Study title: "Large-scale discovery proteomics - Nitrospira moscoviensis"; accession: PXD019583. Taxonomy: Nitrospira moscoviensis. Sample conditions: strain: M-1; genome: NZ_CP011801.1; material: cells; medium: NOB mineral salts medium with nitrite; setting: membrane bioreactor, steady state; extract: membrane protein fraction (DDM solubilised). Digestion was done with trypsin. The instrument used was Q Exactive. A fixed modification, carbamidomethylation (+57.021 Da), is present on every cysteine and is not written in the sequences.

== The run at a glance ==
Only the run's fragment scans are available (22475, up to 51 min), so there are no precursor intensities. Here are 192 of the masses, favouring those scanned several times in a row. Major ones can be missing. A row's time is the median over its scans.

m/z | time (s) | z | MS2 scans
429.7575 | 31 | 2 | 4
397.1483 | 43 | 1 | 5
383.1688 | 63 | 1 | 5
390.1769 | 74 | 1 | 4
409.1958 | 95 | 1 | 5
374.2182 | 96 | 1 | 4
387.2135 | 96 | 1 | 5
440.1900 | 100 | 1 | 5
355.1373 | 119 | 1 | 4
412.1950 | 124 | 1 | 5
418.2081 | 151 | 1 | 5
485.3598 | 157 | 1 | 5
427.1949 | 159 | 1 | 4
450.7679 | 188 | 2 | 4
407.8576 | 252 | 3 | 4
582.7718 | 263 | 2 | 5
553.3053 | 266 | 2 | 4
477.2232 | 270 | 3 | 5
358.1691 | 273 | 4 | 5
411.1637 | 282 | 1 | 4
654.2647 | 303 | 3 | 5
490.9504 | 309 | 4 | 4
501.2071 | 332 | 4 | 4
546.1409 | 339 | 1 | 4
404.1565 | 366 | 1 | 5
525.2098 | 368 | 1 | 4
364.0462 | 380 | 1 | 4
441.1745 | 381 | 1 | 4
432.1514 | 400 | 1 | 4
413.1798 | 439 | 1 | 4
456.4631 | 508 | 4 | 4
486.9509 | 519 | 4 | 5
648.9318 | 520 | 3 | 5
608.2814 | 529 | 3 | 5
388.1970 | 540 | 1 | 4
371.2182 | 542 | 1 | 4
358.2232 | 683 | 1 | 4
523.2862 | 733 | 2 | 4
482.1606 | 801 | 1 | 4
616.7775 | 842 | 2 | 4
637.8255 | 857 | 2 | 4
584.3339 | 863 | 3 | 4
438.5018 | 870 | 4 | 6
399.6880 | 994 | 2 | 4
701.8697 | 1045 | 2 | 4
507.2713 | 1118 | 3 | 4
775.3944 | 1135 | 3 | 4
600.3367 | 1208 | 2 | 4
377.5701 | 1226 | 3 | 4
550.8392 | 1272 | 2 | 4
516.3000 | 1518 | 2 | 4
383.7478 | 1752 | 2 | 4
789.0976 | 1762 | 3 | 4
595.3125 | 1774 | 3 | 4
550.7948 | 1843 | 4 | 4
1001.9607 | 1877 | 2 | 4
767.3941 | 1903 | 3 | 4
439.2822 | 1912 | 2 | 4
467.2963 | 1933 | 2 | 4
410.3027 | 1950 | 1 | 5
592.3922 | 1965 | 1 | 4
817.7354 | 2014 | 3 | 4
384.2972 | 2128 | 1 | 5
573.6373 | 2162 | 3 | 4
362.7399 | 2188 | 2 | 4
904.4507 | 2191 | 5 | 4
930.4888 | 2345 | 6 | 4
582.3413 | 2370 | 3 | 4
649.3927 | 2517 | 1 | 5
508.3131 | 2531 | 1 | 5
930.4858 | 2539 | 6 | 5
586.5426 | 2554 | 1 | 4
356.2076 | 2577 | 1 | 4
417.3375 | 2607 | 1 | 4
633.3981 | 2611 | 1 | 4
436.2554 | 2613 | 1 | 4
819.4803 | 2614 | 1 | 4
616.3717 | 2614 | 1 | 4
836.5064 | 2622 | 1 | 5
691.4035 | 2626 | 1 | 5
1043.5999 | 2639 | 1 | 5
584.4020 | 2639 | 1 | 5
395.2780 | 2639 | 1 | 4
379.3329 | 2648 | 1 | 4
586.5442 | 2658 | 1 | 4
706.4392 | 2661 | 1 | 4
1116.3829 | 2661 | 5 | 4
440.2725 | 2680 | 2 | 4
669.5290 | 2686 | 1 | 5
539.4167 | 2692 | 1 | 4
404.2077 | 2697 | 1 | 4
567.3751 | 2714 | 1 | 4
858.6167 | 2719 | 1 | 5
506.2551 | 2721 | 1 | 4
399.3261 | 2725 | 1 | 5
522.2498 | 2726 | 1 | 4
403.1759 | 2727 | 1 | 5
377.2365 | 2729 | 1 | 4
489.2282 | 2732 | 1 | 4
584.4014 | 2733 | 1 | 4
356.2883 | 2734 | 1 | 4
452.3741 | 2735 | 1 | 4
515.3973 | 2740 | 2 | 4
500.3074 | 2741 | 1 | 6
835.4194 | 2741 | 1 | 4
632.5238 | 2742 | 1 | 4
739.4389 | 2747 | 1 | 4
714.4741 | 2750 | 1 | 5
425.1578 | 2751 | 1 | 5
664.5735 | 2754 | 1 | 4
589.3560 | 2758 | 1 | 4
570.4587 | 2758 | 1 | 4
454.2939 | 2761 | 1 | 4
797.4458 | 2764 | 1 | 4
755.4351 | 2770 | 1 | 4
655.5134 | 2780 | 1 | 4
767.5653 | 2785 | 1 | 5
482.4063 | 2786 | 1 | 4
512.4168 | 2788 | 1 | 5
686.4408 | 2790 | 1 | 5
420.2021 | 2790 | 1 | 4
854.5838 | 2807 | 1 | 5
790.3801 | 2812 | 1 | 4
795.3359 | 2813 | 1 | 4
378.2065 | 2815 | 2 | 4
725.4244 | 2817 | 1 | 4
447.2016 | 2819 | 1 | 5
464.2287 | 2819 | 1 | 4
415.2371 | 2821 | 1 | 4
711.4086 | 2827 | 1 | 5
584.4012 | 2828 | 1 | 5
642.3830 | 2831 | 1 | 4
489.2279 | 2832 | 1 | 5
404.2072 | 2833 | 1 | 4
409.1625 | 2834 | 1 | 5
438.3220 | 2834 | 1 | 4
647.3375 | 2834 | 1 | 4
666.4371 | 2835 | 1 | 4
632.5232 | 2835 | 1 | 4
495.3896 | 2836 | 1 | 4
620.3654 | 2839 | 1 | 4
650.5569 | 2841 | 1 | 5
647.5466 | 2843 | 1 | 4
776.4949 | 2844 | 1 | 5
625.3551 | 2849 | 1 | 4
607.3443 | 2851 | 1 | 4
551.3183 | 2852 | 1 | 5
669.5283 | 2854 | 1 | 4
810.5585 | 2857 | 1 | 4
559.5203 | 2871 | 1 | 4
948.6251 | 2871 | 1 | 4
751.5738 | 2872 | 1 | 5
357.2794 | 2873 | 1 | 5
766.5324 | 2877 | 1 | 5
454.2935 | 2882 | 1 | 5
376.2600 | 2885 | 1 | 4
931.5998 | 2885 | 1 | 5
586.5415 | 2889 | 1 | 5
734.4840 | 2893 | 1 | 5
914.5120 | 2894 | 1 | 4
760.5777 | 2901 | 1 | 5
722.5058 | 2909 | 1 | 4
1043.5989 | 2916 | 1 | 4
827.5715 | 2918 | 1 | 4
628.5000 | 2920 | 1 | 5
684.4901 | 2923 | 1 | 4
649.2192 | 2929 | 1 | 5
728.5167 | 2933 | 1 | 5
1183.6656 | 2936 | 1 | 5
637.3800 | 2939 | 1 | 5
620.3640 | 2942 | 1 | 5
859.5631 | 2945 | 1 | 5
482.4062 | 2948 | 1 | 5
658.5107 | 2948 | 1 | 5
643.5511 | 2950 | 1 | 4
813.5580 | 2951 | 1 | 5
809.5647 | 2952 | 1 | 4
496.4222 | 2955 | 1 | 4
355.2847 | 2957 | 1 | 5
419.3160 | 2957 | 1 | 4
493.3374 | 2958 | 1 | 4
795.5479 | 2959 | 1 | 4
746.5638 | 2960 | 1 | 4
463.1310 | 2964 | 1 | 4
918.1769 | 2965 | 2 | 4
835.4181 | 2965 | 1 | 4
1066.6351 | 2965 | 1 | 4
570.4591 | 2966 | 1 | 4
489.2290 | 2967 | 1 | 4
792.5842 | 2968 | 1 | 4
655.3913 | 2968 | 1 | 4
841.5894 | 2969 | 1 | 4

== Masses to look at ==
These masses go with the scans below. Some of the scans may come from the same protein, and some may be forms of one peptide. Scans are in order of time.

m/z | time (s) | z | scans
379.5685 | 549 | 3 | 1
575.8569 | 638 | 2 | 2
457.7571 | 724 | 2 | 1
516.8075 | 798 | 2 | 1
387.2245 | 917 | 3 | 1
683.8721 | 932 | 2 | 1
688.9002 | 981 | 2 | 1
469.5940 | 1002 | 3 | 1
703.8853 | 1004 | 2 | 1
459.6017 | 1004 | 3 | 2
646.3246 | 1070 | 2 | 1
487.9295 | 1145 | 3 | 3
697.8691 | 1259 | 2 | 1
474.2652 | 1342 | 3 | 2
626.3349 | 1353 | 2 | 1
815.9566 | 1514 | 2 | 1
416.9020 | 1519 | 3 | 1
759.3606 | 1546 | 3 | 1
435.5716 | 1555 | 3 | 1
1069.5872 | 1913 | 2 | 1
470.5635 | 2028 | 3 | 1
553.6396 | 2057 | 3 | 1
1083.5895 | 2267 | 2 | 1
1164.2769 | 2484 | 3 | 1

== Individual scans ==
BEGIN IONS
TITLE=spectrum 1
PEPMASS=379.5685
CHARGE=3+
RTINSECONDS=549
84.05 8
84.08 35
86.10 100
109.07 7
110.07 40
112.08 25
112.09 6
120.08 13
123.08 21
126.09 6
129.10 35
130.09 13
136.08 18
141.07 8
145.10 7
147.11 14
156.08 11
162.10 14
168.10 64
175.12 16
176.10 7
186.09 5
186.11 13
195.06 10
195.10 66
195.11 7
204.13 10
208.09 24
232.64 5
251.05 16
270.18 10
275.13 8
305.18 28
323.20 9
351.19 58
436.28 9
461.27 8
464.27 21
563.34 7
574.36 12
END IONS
Sequence: RGHLVLK(fo)TGK (90%)
Source protein: Peptidoglycan-associated protein (pal, A0A0K2GHI3)
Interpreted peaks:
84.08 → K-NH3 immonium
86.10 → L/I immonium
110.07 → H immonium
112.09 → R-NH3 immonium
129.10 → y1-H2O
130.09 → y1-NH3
147.11 → y1
176.10 → b3^2
204.13 → y2
232.64 → b4^2
270.18 → internal LK(fo)
305.18 → y3
323.20 → a3
351.19 → b3
436.28 → a4
461.27 → y4
464.27 → b4
563.34 → b5
574.36 → y5

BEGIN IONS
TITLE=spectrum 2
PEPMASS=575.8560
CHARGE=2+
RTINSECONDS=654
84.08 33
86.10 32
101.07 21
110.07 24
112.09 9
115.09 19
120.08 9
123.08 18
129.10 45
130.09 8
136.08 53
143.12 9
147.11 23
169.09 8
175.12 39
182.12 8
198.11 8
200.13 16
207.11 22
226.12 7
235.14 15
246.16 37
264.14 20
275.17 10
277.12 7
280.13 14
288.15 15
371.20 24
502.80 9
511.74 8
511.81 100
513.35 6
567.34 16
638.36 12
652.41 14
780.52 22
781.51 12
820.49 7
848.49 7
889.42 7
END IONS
Sequence: (fo)-VSRPVAPIRK (25%); or VS(fo)RPVAPIRK (5%); or other (70%)
Source protein: Uncharacterized protein (NITMOv2_1336, A0A0K2GA63), if the peptide is right
Interpreted peaks for the leading candidate:
84.08 → K-NH3 immonium
86.10 → L/I immonium
112.09 → R-NH3 immonium
129.10 → y1-H2O
130.09 → y1-NH3
147.11 → y1
371.20 → b3
502.80 → b9^2
513.35 → y4
567.34 → prec-NH3^2
638.36 → b6
780.52 → y7
848.49 → b8

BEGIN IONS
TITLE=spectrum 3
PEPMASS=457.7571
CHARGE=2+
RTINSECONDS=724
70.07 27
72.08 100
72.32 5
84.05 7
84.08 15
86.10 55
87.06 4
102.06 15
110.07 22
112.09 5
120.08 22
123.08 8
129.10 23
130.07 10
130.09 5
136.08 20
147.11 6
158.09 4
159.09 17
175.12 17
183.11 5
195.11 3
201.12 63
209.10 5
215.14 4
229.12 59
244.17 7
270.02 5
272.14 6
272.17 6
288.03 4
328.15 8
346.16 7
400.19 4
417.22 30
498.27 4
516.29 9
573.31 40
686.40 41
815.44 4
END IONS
Sequence: VELGVGANR (99%)
Source protein: Peptidoglycan-associated protein (pal, A0A0K2GHI3)
Interpreted peaks:
72.08 → V immonium
84.05 → E-H2O immonium
86.10 → L/I immonium
87.06 → N immonium
102.06 → E immonium
112.09 → R-NH3 immonium
158.09 → y1-NH3
175.12 → y1
201.12 → a2
229.12 → b2
272.14 → y2-NH3
417.22 → y4
516.29 → y5
573.31 → y6
686.40 → y7
815.44 → y8

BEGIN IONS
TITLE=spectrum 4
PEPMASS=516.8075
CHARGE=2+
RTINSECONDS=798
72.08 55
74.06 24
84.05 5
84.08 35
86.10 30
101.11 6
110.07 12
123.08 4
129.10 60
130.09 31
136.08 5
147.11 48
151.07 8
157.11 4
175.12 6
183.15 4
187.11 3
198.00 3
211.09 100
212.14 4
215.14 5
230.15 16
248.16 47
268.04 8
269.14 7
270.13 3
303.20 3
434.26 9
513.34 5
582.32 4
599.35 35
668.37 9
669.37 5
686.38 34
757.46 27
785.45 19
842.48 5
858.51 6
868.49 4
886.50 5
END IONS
Sequence: RLTLDSVTK (99%)
Source protein: Lipoprotein LPP20-like domain-containing protein (NITMOv2_3175, A0A0K2GFE9)
Interpreted peaks:
72.08 → V immonium
74.06 → T immonium
84.08 → K-NH3 immonium
86.10 → L/I immonium
101.11 → K immonium
129.10 → y1-H2O
130.09 → y1-NH3
147.11 → y1
187.11 → internal SV
215.14 → internal LT
230.15 → y2-H2O
248.16 → y2
434.26 → y4
582.32 → b5-NH3
599.35 → b5
668.37 → b6-H2O
686.38 → b6
757.46 → a7
785.45 → b7
858.51 → a8
868.49 → b8-H2O
886.50 → b8

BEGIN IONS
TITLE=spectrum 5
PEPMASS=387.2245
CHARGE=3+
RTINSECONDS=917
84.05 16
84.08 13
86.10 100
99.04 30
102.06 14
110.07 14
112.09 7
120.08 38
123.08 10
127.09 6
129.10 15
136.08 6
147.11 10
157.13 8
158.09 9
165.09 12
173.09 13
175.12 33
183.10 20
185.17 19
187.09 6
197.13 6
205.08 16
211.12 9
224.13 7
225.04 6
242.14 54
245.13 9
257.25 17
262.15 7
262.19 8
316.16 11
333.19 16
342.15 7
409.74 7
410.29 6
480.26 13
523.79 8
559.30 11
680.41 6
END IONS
Sequence: LARPIEFASR (99%)
Source protein: ATP-dependent DNA helicase RecG (recG, A0A0K2G9Y6)
Interpreted peaks:
84.05 → E-H2O immonium
86.10 → L/I immonium
102.06 → E immonium
112.09 → R-NH3 immonium
120.08 → F immonium
157.13 → a2
158.09 → y1-NH3
175.12 → y1
245.13 → y2-NH3
262.15 → y2
316.16 → y3-NH3
333.19 → y3
480.26 → y4
523.79 → y9^2
680.41 → b6

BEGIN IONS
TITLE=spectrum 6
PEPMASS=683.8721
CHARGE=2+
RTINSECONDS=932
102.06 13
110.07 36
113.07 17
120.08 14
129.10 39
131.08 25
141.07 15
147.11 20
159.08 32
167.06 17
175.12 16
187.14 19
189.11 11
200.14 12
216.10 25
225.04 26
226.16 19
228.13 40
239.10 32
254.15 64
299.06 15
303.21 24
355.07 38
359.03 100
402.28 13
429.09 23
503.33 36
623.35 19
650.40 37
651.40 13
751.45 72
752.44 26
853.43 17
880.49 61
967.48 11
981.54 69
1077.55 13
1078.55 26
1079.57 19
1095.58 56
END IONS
Sequence: GTLNTETFTVRK (99%)
Source protein: Large ribosomal subunit protein bL19 (rplS, A0A0K2GG95)
Interpreted peaks:
102.06 → E immonium
120.08 → F immonium
129.10 → y1-H2O
131.08 → a2
141.07 → b2-H2O
147.11 → y1
159.08 → b2
200.14 → internal LN-CO
216.10 → internal NT
228.13 → internal LN
254.15 → b3-H2O
303.21 → y2
402.28 → y3
503.33 → y4
650.40 → y5
751.45 → y6
880.49 → y7
981.54 → y8
1078.55 → y9-NH3
1095.58 → y9

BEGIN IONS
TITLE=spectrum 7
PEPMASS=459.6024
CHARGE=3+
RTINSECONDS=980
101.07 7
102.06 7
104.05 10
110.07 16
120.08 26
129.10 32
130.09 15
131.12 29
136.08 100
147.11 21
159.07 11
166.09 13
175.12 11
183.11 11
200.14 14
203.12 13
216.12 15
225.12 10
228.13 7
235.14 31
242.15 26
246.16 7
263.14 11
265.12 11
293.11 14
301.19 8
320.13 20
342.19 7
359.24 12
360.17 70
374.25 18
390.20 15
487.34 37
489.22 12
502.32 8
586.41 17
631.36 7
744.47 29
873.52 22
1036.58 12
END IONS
Sequence: IQVYEGTVIARK (99%)
Source protein: Large ribosomal subunit protein bL19 (rplS, A0A0K2GG95)
Interpreted peaks:
101.07 → Q immonium
102.06 → E immonium
129.10 → y1-H2O
130.09 → y1-NH3
136.08 → Y immonium
147.11 → y1
200.14 → internal QV-CO
225.12 → b2-NH3
228.13 → internal QV
235.14 → internal VY-CO
242.15 → b2
263.14 → internal VY
265.12 → internal YE-CO
293.11 → internal YE
374.25 → y3
487.34 → y4
586.41 → y5
744.47 → y7
873.52 → y8
1036.58 → y9

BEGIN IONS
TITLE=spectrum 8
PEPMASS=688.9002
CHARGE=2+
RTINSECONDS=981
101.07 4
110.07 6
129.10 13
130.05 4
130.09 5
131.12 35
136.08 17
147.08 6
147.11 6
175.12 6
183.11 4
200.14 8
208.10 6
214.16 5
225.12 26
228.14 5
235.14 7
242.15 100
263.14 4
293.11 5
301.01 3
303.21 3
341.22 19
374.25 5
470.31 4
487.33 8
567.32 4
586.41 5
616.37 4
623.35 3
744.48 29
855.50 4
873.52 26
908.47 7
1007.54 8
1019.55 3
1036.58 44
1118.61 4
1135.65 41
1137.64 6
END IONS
Same neutral mass as scan 7, at another charge and at about the same time. Shared peaks include scan 7's b2, y1, y3, y4, y5, y7, y8 and y9.
Sequence: IQVYEGTVIARK (99%)
Source protein: Large ribosomal subunit protein bL19 (rplS, A0A0K2GG95)
Interpreted peaks:
101.07 → Q immonium
129.10 → y1-H2O
130.09 → y1-NH3
136.08 → Y immonium
147.11 → y1
200.14 → internal QV-CO
214.16 → a2
225.12 → b2-NH3
228.14 → internal QV
235.14 → internal VY-CO
242.15 → b2
263.14 → internal VY
293.11 → internal YE
303.21 → y2
341.22 → b3
374.25 → y3
470.31 → y4-NH3
487.33 → y4
586.41 → y5
623.35 → y11-H2O^2
744.48 → y7
873.52 → y8
1019.55 → y9-NH3
1036.58 → y9
1118.61 → y10-NH3
1135.65 → y10

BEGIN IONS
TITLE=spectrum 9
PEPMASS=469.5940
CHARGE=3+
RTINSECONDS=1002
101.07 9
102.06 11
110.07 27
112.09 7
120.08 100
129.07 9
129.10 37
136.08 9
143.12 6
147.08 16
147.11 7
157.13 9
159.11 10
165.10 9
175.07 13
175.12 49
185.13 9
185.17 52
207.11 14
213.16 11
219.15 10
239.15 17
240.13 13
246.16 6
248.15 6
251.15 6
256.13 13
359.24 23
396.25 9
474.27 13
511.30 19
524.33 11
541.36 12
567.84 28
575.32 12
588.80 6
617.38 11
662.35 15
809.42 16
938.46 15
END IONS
Sequence: VIQKEFSTDLAR (99%)
Source protein: Lipoprotein LPP20-like domain-containing protein (NITMOv2_3175, A0A0K2GFE9)
Interpreted peaks:
101.07 → Q immonium
102.06 → E immonium
112.09 → R-NH3 immonium
120.08 → F immonium
157.13 → internal LA-CO
175.12 → y1
185.13 → internal LA
185.17 → a2
213.16 → b2
246.16 → y2
359.24 → y3
474.27 → y4
575.32 → y5
588.80 → y10-H2O^2
662.35 → y6
809.42 → y7
938.46 → y8

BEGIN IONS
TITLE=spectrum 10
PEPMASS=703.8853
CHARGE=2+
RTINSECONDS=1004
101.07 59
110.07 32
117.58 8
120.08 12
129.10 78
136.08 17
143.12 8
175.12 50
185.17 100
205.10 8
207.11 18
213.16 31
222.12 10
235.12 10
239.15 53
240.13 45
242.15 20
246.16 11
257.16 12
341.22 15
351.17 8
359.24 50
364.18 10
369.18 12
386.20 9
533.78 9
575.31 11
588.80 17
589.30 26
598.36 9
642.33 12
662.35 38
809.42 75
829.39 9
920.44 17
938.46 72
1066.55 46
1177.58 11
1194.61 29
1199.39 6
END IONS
Same neutral mass as scan 9, in a different charge state and at about the same time. Shared peaks include scan 9's b2, y1, y2, y3, y5, y6, y7 and y8.
Sequence: VIQKEFSTDLAR (99%)
Source protein: Lipoprotein LPP20-like domain-containing protein (NITMOv2_3175, A0A0K2GFE9)
Interpreted peaks:
101.07 → Q immonium
120.08 → F immonium
175.12 → y1
185.17 → a2
213.16 → b2
242.15 → internal IQ
246.16 → y2
257.16 → internal QK
341.22 → b3
359.24 → y3
386.20 → internal QKE
533.78 → y9^2
575.31 → y5
588.80 → y10-H2O^2
589.30 → y10-NH3^2
598.36 → b5
662.35 → y6
809.42 → y7
920.44 → y8-H2O
938.46 → y8
1066.55 → y9
1177.58 → y10-NH3
1194.61 → y10

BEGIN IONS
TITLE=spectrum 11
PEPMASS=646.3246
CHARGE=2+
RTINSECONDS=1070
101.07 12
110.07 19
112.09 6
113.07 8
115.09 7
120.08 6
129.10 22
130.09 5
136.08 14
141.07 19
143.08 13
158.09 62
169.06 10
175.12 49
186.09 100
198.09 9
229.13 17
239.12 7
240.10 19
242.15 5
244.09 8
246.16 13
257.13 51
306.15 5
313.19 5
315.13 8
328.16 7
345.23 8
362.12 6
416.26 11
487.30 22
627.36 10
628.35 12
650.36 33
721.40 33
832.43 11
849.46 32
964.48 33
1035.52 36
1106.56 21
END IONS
Sequence: NAAADQAYAAVAR (99%)
Source protein: Lipoprotein LPP20-like domain-containing protein (NITMOv2_3175, A0A0K2GFE9)
Interpreted peaks:
101.07 → Q immonium
112.09 → R-NH3 immonium
115.09 → internal AA-CO
136.08 → Y immonium
143.08 → internal AA
158.09 → a2
169.06 → b2-NH3
175.12 → y1
186.09 → b2
229.13 → a3
239.12 → b3-H2O
240.10 → b3-NH3
242.15 → internal AAV
244.09 → internal DQ
246.16 → y2
257.13 → b3
306.15 → internal AYA
313.19 → internal AAVA
315.13 → internal ADQ
328.16 → b4
345.23 → y3
416.26 → y4
487.30 → y5
650.36 → y6
721.40 → y7
832.43 → y8-NH3
849.46 → y8
964.48 → y9
1035.52 → y10
1106.56 → y11

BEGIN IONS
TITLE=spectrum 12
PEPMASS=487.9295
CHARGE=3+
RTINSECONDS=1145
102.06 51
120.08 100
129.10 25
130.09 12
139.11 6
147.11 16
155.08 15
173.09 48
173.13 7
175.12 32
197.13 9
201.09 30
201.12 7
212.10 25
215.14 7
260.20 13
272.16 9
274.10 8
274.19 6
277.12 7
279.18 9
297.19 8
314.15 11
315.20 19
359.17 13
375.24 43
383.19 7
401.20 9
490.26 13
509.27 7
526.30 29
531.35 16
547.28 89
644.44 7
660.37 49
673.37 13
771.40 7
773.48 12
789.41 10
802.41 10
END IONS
Sequence: KSVPNFEIGDTVR (99%)
Source protein: Large ribosomal subunit protein bL19 (rplS, A0A0K2GG95)
Interpreted peaks:
102.06 → E immonium
120.08 → F immonium
173.13 → internal TV-CO
175.12 → y1
197.13 → internal VP
201.12 → internal TV
212.10 → internal PN
274.10 → internal GDT
274.19 → y2
277.12 → internal FE
297.19 → b3-H2O
315.20 → b3
359.17 → internal PNF
375.24 → y3
490.26 → y4
509.27 → b5-NH3
526.30 → b5
547.28 → y5
660.37 → y6
673.37 → b6
771.40 → y7-H2O
789.41 → y7
802.41 → b7

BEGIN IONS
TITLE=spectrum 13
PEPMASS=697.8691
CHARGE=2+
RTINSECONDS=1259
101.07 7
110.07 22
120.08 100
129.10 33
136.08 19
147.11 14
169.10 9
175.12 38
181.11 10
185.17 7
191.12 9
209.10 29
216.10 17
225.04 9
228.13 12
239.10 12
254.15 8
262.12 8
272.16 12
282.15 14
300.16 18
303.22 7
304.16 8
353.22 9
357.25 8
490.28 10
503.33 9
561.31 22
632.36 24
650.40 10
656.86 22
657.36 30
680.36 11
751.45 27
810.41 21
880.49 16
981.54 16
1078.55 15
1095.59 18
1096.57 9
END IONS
Against scan 6, this peptide measures about 27.99 Da heavier. The peaks in common include scan 6's y1, y2, y4, y5, y6, y7, y8 and y9.
Sequence: (fo)-GTLNTETFTVRK (80%); or other (20%)
Source protein: Large ribosomal subunit protein bL19 (rplS, A0A0K2GG95), if the peptide is right
Interpreted peaks:
120.08 → F immonium
129.10 → y1-H2O
147.11 → y1
272.16 → a3
282.15 → b3-H2O
300.16 → b3
303.22 → y2
503.33 → y4
650.40 → y5
751.45 → y6
880.49 → y7
981.54 → y8
1078.55 → y9-NH3
1095.59 → y9

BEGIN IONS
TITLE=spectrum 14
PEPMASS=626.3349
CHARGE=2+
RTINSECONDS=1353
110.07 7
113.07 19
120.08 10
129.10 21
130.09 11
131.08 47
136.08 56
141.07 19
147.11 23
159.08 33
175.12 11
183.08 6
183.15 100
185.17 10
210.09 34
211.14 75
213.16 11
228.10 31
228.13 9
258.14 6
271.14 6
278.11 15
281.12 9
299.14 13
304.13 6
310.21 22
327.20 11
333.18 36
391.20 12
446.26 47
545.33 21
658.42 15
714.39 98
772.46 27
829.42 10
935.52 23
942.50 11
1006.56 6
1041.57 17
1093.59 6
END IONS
Sequence: GTSAYNLVLGEK (99%)
Source protein: Peptidoglycan-associated protein (pal, A0A0K2GHI3)
Interpreted peaks:
129.10 → y1-H2O
130.09 → y1-NH3
131.08 → a2
136.08 → Y immonium
141.07 → b2-H2O
147.11 → y1
159.08 → b2
185.17 → internal LV-CO
213.16 → internal LV
228.10 → b3-H2O
228.13 → internal NL
258.14 → y2-H2O
278.11 → internal YN
299.14 → b4-H2O
327.20 → internal NLV
333.18 → y3
391.20 → internal YNL
446.26 → y4
545.33 → y5
658.42 → y6
772.46 → y7
935.52 → y8
1006.56 → y9
1093.59 → y10

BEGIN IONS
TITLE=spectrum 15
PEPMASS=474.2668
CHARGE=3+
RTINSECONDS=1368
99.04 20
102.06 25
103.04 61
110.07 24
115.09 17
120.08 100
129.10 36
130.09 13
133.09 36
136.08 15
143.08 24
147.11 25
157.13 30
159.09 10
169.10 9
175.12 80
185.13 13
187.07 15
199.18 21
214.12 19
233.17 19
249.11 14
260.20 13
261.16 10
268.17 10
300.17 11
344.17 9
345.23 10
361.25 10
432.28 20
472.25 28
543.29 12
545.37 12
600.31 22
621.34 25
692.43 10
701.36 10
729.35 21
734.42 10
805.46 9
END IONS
Sequence: RVSEAGEFLATIK (99%)
Source protein: HEPN domain-containing protein (NITMOv2_0577, A0A0K2G7T1)
Interpreted peaks:
102.06 → E immonium
120.08 → F immonium
129.10 → y1-H2O
130.09 → y1-NH3
147.11 → y1
260.20 → y2
361.25 → y3
432.28 → y4
472.25 → b4
543.29 → b5
545.37 → y5
600.31 → b6
692.43 → y6
701.36 → a7
729.35 → b7

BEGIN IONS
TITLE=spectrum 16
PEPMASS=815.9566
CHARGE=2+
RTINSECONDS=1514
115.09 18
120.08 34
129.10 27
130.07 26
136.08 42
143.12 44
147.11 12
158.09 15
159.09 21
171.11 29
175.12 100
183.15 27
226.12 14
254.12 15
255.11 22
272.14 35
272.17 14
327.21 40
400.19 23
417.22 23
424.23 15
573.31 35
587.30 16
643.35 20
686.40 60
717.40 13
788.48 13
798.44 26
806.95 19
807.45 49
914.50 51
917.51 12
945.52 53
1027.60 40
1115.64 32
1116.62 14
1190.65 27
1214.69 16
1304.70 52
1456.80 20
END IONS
Compared with scan 3, the neutral mass is about 716.40 Da heavier. Recurring here: that scan's y1, y4, y6 and y7. Shifted by that mass: scan 3's b2 to 945.52 (b8 here).
Sequence: AVRNYLVELGVGANR (99%)
Source protein: Peptidoglycan-associated protein (pal, A0A0K2GHI3)
Interpreted peaks:
136.08 → Y immonium
143.12 → a2
158.09 → y1-NH3
171.11 → b2
175.12 → y1
272.14 → y2-NH3
327.21 → b3
400.19 → y4-NH3
417.22 → y4
424.23 → b4-NH3
573.31 → y6
587.30 → b5-NH3
686.40 → y7
717.40 → b6
806.95 → prec-H2O^2
807.45 → prec-NH3^2
914.50 → y9
945.52 → b8
1027.60 → y10
1190.65 → y11
1214.69 → b11
1304.70 → y12
1456.80 → b14

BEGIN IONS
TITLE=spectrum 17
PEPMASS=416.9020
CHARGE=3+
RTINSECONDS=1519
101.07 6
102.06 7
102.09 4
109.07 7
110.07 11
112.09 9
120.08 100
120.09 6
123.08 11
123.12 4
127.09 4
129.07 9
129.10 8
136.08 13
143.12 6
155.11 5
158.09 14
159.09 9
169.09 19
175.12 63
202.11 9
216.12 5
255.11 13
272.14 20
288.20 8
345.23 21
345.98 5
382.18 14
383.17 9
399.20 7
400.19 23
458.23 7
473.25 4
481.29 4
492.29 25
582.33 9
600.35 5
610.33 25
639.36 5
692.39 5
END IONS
Sequence: IRGPGEFFGLR (99%)
Source protein: ATP-dependent DNA helicase RecG (recG, A0A0K2G9Y6)
Interpreted peaks:
102.06 → E immonium
112.09 → R-NH3 immonium
120.08 → F immonium
127.09 → b2-NH3^2
155.11 → b3-H2O^2
158.09 → y1-NH3
175.12 → y1
288.20 → y2
345.23 → y3
481.29 → b5
492.29 → y4
582.33 → a6
610.33 → b6
639.36 → y5

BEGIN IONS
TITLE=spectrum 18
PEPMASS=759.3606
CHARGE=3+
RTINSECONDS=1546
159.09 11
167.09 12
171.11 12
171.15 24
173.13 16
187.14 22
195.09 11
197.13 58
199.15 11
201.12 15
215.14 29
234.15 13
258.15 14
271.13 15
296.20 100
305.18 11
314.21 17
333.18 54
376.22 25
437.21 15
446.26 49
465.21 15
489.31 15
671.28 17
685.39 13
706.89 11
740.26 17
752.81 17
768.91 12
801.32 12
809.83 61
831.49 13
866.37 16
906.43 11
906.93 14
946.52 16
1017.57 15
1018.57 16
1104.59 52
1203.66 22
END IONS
Sequence: (fo)-IEGHCDERGTSAYNLVLGEK (35%); or other (65%)
Source protein: Peptidoglycan-associated protein (pal, A0A0K2GHI3), if the peptide is right
Interpreted peaks:
167.09 → y3^2
258.15 → y2-H2O
271.13 → b2
333.18 → y3
437.21 → a4
446.26 → y4
465.21 → b4
671.28 → b12^2
740.26 → b6
752.81 → b13^2
768.91 → y14^2
801.32 → b14-NH3^2
809.83 → b14^2
866.37 → b15^2
906.43 → y16^2
906.93 → y16^2 isotope

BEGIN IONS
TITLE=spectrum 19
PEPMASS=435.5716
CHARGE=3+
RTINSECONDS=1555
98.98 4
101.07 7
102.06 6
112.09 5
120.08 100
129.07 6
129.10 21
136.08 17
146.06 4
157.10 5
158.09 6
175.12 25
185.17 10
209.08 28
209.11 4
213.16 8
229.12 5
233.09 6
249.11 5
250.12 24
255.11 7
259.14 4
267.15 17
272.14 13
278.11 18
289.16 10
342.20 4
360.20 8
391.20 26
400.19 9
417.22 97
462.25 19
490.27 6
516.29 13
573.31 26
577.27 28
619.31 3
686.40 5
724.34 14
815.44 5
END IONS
Against scan 16, the neutral mass is about 326.21 Da lighter. Recurring here: that scan's y1, y4, y6 and y7. Shifted by that mass: that scan's b6 to 391.20 (b3 here), b8 to 619.31 (b5 here).
Sequence: NYLVELGVGANR (99%)
Source protein: Peptidoglycan-associated protein (pal, A0A0K2GHI3)
Interpreted peaks:
101.07 → internal GA-CO
102.06 → E immonium
112.09 → R-NH3 immonium
129.07 → internal GA
129.10 → internal GV-CO
136.08 → Y immonium
157.10 → internal GV
158.09 → y1-NH3
175.12 → y1
185.17 → internal LV-CO
209.11 → y4^2
213.16 → internal LV
229.12 → internal VE
250.12 → a2
272.14 → y2-NH3
278.11 → b2
289.16 → y2
342.20 → internal LVE
360.20 → y3
391.20 → b3
400.19 → y4-NH3
417.22 → y4
490.27 → b4
516.29 → y5
573.31 → y6
619.31 → b5
686.40 → y7
815.44 → y8

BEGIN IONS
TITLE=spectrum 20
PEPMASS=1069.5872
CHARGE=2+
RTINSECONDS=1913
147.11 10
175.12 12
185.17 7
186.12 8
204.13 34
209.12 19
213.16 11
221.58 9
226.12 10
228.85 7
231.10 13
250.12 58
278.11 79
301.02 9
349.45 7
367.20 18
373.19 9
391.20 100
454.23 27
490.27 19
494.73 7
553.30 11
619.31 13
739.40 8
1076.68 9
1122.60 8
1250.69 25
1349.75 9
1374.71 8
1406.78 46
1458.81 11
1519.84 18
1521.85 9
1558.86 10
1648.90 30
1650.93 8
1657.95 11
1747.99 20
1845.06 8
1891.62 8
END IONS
Compared with scan 19, this peptide measures about 833.47 Da heavier. Recurring here: that scan's b2, b3, b4 and b5. Moved by the same mass: scan 19's y4 to 1250.69 (y12 here), y5 to 1349.75 (y13 here), y6 to 1406.78 (y14 here), y7 to 1519.84 (y15 here), y8 to 1648.90 (y16 here).
Sequence: NYLVELGVGANRLSVVSYGK (99%)
Source protein: Peptidoglycan-associated protein (pal, A0A0K2GHI3)
Interpreted peaks:
147.11 → y1
185.17 → internal LV-CO
186.12 → y2-H2O
204.13 → y2
213.16 → internal LV
250.12 → a2
278.11 → b2
367.20 → y3
373.19 → b3-H2O
391.20 → b3
454.23 → y4
490.27 → b4
553.30 → y5
619.31 → b5
739.40 → y7
1250.69 → y12
1349.75 → y13
1406.78 → y14
1519.84 → y15
1648.90 → y16
1747.99 → y17

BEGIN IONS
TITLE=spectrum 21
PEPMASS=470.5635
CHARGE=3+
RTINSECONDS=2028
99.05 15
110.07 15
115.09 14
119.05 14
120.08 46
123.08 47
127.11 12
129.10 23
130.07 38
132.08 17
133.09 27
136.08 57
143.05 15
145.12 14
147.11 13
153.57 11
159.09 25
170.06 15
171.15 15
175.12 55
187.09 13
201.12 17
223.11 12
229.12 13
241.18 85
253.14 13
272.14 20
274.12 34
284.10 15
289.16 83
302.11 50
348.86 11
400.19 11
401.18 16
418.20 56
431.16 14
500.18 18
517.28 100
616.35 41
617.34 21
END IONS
Sequence: DWESYLVVENR (99%)
Source protein: Lipoprotein LPP20-like domain-containing protein (NITMOv2_3175, A0A0K2GFE9)
Interpreted peaks:
136.08 → Y immonium
159.09 → W immonium
175.12 → y1
201.12 → internal VE-CO
229.12 → internal VE
272.14 → y2-NH3
274.12 → a2
284.10 → b2-H2O
289.16 → y2
302.11 → b2
400.19 → y3-H2O
401.18 → y3-NH3
418.20 → y3
431.16 → b3
500.18 → b4-H2O
517.28 → y4
616.35 → y5

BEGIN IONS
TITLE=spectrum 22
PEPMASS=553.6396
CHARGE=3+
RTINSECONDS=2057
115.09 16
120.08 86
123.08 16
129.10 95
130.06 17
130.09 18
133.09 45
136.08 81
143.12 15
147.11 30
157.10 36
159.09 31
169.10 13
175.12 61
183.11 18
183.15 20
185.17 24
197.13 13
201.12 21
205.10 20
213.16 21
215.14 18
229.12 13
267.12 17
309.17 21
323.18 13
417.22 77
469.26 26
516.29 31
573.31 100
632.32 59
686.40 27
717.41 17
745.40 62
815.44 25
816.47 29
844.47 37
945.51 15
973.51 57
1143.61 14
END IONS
Compared with scan 16, the neutral mass is about 28.00 Da heavier. The peaks in common include that scan's y1, y4, y6 and y7. Shifted by that mass: that scan's b6 to 745.40, b8 to 973.51.
Sequence: (fo)-AVRNYLVELGVGANR (75%); or other (25%)
Source protein: Peptidoglycan-associated protein (pal, A0A0K2GHI3), if the peptide is right
Interpreted peaks:
129.10 → internal GV-CO
136.08 → Y immonium
157.10 → internal GV
175.12 → y1
185.17 → internal LV-CO
201.12 → internal VE-CO
213.16 → internal LV
229.12 → internal VE
417.22 → y4
469.26 → b4
516.29 → y5
573.31 → y6
632.32 → b5
686.40 → y7
717.41 → a6
745.40 → b6
815.44 → y8
844.47 → b7
945.51 → a8
973.51 → b8
1143.61 → b10

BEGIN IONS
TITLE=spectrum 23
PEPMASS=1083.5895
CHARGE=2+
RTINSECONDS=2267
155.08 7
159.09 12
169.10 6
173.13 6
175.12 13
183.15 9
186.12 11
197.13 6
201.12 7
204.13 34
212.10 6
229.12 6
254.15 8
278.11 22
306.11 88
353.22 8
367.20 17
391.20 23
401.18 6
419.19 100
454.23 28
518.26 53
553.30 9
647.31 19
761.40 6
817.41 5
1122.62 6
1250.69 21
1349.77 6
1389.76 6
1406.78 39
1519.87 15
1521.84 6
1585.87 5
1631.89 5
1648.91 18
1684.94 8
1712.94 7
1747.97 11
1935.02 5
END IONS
Against scan 20, the neutral mass is about 28.00 Da heavier. The peaks in common include scan 20's y4, y5, y12, y13, y14, y15, y16 and y17. Moved by the same mass: that scan's b3 to 419.19, b4 to 518.26, b5 to 647.31.
Sequence: (fo)-NYLVELGVGANRLSVVSYGK (90%)
Source protein: Peptidoglycan-associated protein (pal, A0A0K2GHI3)
Interpreted peaks:
173.13 → internal LS-CO
186.12 → y2-H2O
201.12 → internal LS
204.13 → y2
229.12 → internal VE
278.11 → a2
306.11 → b2
367.20 → y3
391.20 → a3
401.18 → b3-H2O
419.19 → b3
454.23 → y4
518.26 → b4
553.30 → y5
647.31 → b5
817.41 → b7
1250.69 → y12
1349.77 → y13
1389.76 → y14-NH3
1406.78 → y14
1519.87 → y15
1631.89 → y16-NH3
1648.91 → y16
1684.94 → a16
1712.94 → b16
1747.97 → y17

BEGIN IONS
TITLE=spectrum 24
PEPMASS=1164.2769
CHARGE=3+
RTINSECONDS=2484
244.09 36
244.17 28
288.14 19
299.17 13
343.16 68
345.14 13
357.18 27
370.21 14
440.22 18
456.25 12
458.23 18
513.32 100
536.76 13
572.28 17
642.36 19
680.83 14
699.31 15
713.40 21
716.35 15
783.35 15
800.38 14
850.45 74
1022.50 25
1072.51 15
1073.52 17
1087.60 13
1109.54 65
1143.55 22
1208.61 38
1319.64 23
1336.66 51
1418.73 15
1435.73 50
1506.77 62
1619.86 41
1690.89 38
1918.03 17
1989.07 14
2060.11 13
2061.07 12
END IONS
Sequence: VNELTNELEQFLAANLALAVQVSGDHAEPIQR via the M+1 peak (95%)
Source protein: Lipoprotein LPP20-like domain-containing protein (NITMOv2_3175, A0A0K2GFE9)
Interpreted peaks:
244.09 → internal NE
299.17 → internal ANL
343.16 → b3
345.14 → internal TNE
357.18 → internal NEL
370.21 → internal LAAN
456.25 → b4
458.23 → internal NELT
513.32 → y4
642.36 → y5
713.40 → y6
783.35 → b7-NH3
800.38 → b7
850.45 → y7
1022.50 → y9
1109.54 → y10
1208.61 → y11
1319.64 → y12-NH3
1336.66 → y12
1435.73 → y13
1506.77 → y14
1619.86 → y15
1690.89 → y16
1918.03 → y18
1989.07 → y19
2060.11 → y20

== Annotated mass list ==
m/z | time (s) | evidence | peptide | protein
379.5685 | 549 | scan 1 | RGHLVLK(fo)TGK | pal
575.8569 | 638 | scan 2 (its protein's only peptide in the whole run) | (fo)-VSRPVAPIRK (only a guess) | Uncharacterized protein (A0A0K2GA63), if the peptide is right (rests on one peptide)
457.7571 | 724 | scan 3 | VELGVGANR | pal
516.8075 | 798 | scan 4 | RLTLDSVTK | Lipoprotein LPP20-like domain-containing protein (A0A0K2GFE9)
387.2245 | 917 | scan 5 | LARPIEFASR | recG
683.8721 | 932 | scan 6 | GTLNTETFTVRK | rplS
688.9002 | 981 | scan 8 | IQVYEGTVIARK | rplS
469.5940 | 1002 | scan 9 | VIQKEFSTDLAR | Lipoprotein LPP20-like domain-containing protein (A0A0K2GFE9)
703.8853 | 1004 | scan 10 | VIQKEFSTDLAR | Lipoprotein LPP20-like domain-containing protein (A0A0K2GFE9)
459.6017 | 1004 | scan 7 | IQVYEGTVIARK | rplS
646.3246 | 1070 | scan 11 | NAAADQAYAAVAR | Lipoprotein LPP20-like domain-containing protein (A0A0K2GFE9)
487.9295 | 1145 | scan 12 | KSVPNFEIGDTVR | rplS
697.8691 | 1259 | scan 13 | (fo)-GTLNTETFTVRK (uncertain) | rplS, if the peptide is right
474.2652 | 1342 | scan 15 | RVSEAGEFLATIK | HEPN domain-containing protein (A0A0K2G7T1)
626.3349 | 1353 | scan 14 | GTSAYNLVLGEK | pal
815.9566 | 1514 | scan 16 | AVRNYLVELGVGANR | pal
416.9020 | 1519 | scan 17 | IRGPGEFFGLR | recG
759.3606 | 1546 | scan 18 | (fo)-IEGHCDERGTSAYNLVLGEK (only a guess) | pal, if the peptide is right
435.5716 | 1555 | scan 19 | NYLVELGVGANR | pal
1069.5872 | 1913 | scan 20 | NYLVELGVGANRLSVVSYGK | pal
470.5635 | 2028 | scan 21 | DWESYLVVENR | Lipoprotein LPP20-like domain-containing protein (A0A0K2GFE9)
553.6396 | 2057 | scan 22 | (fo)-AVRNYLVELGVGANR (uncertain) | pal, if the peptide is right
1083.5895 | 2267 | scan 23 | (fo)-NYLVELGVGANRLSVVSYGK | pal
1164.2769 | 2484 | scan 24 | VNELTNELEQFLAANLALAVQVSGDHAEPIQR via the M+1 peak | Lipoprotein LPP20-like domain-containing protein (A0A0K2GFE9)

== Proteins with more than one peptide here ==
- Scans 1, 3, 14, 16, 19, 20 and 23: 6 peptides of Peptidoglycan-associated protein (pal, A0A0K2GHI3). These scans cover residues 182-193, 197-219 and 237-246 of its 246 residues. Scans 18 and 22 may belong here too.
- Scans 4, 9, 10, 11, 21 and 24: 5 peptides of Lipoprotein LPP20-like domain-containing protein (NITMOv2_3175, A0A0K2GFE9). These scans cover residues 59-71, 83-93, 101-109, 212-243 and 332-343 of its 376 residues.
- Scans 5 and 17: 2 peptides of ATP-dependent DNA helicase RecG (recG, A0A0K2G9Y6). These scans cover residues 20-29 and 760-770 of its 832 residues.
- Scans 6, 7, 8 and 12: 3 peptides of Large ribosomal subunit protein bL19 (rplS, A0A0K2GG95). These scans cover residues 14-26 and 39-62 of its 134 residues. Scan 13 may belong here too.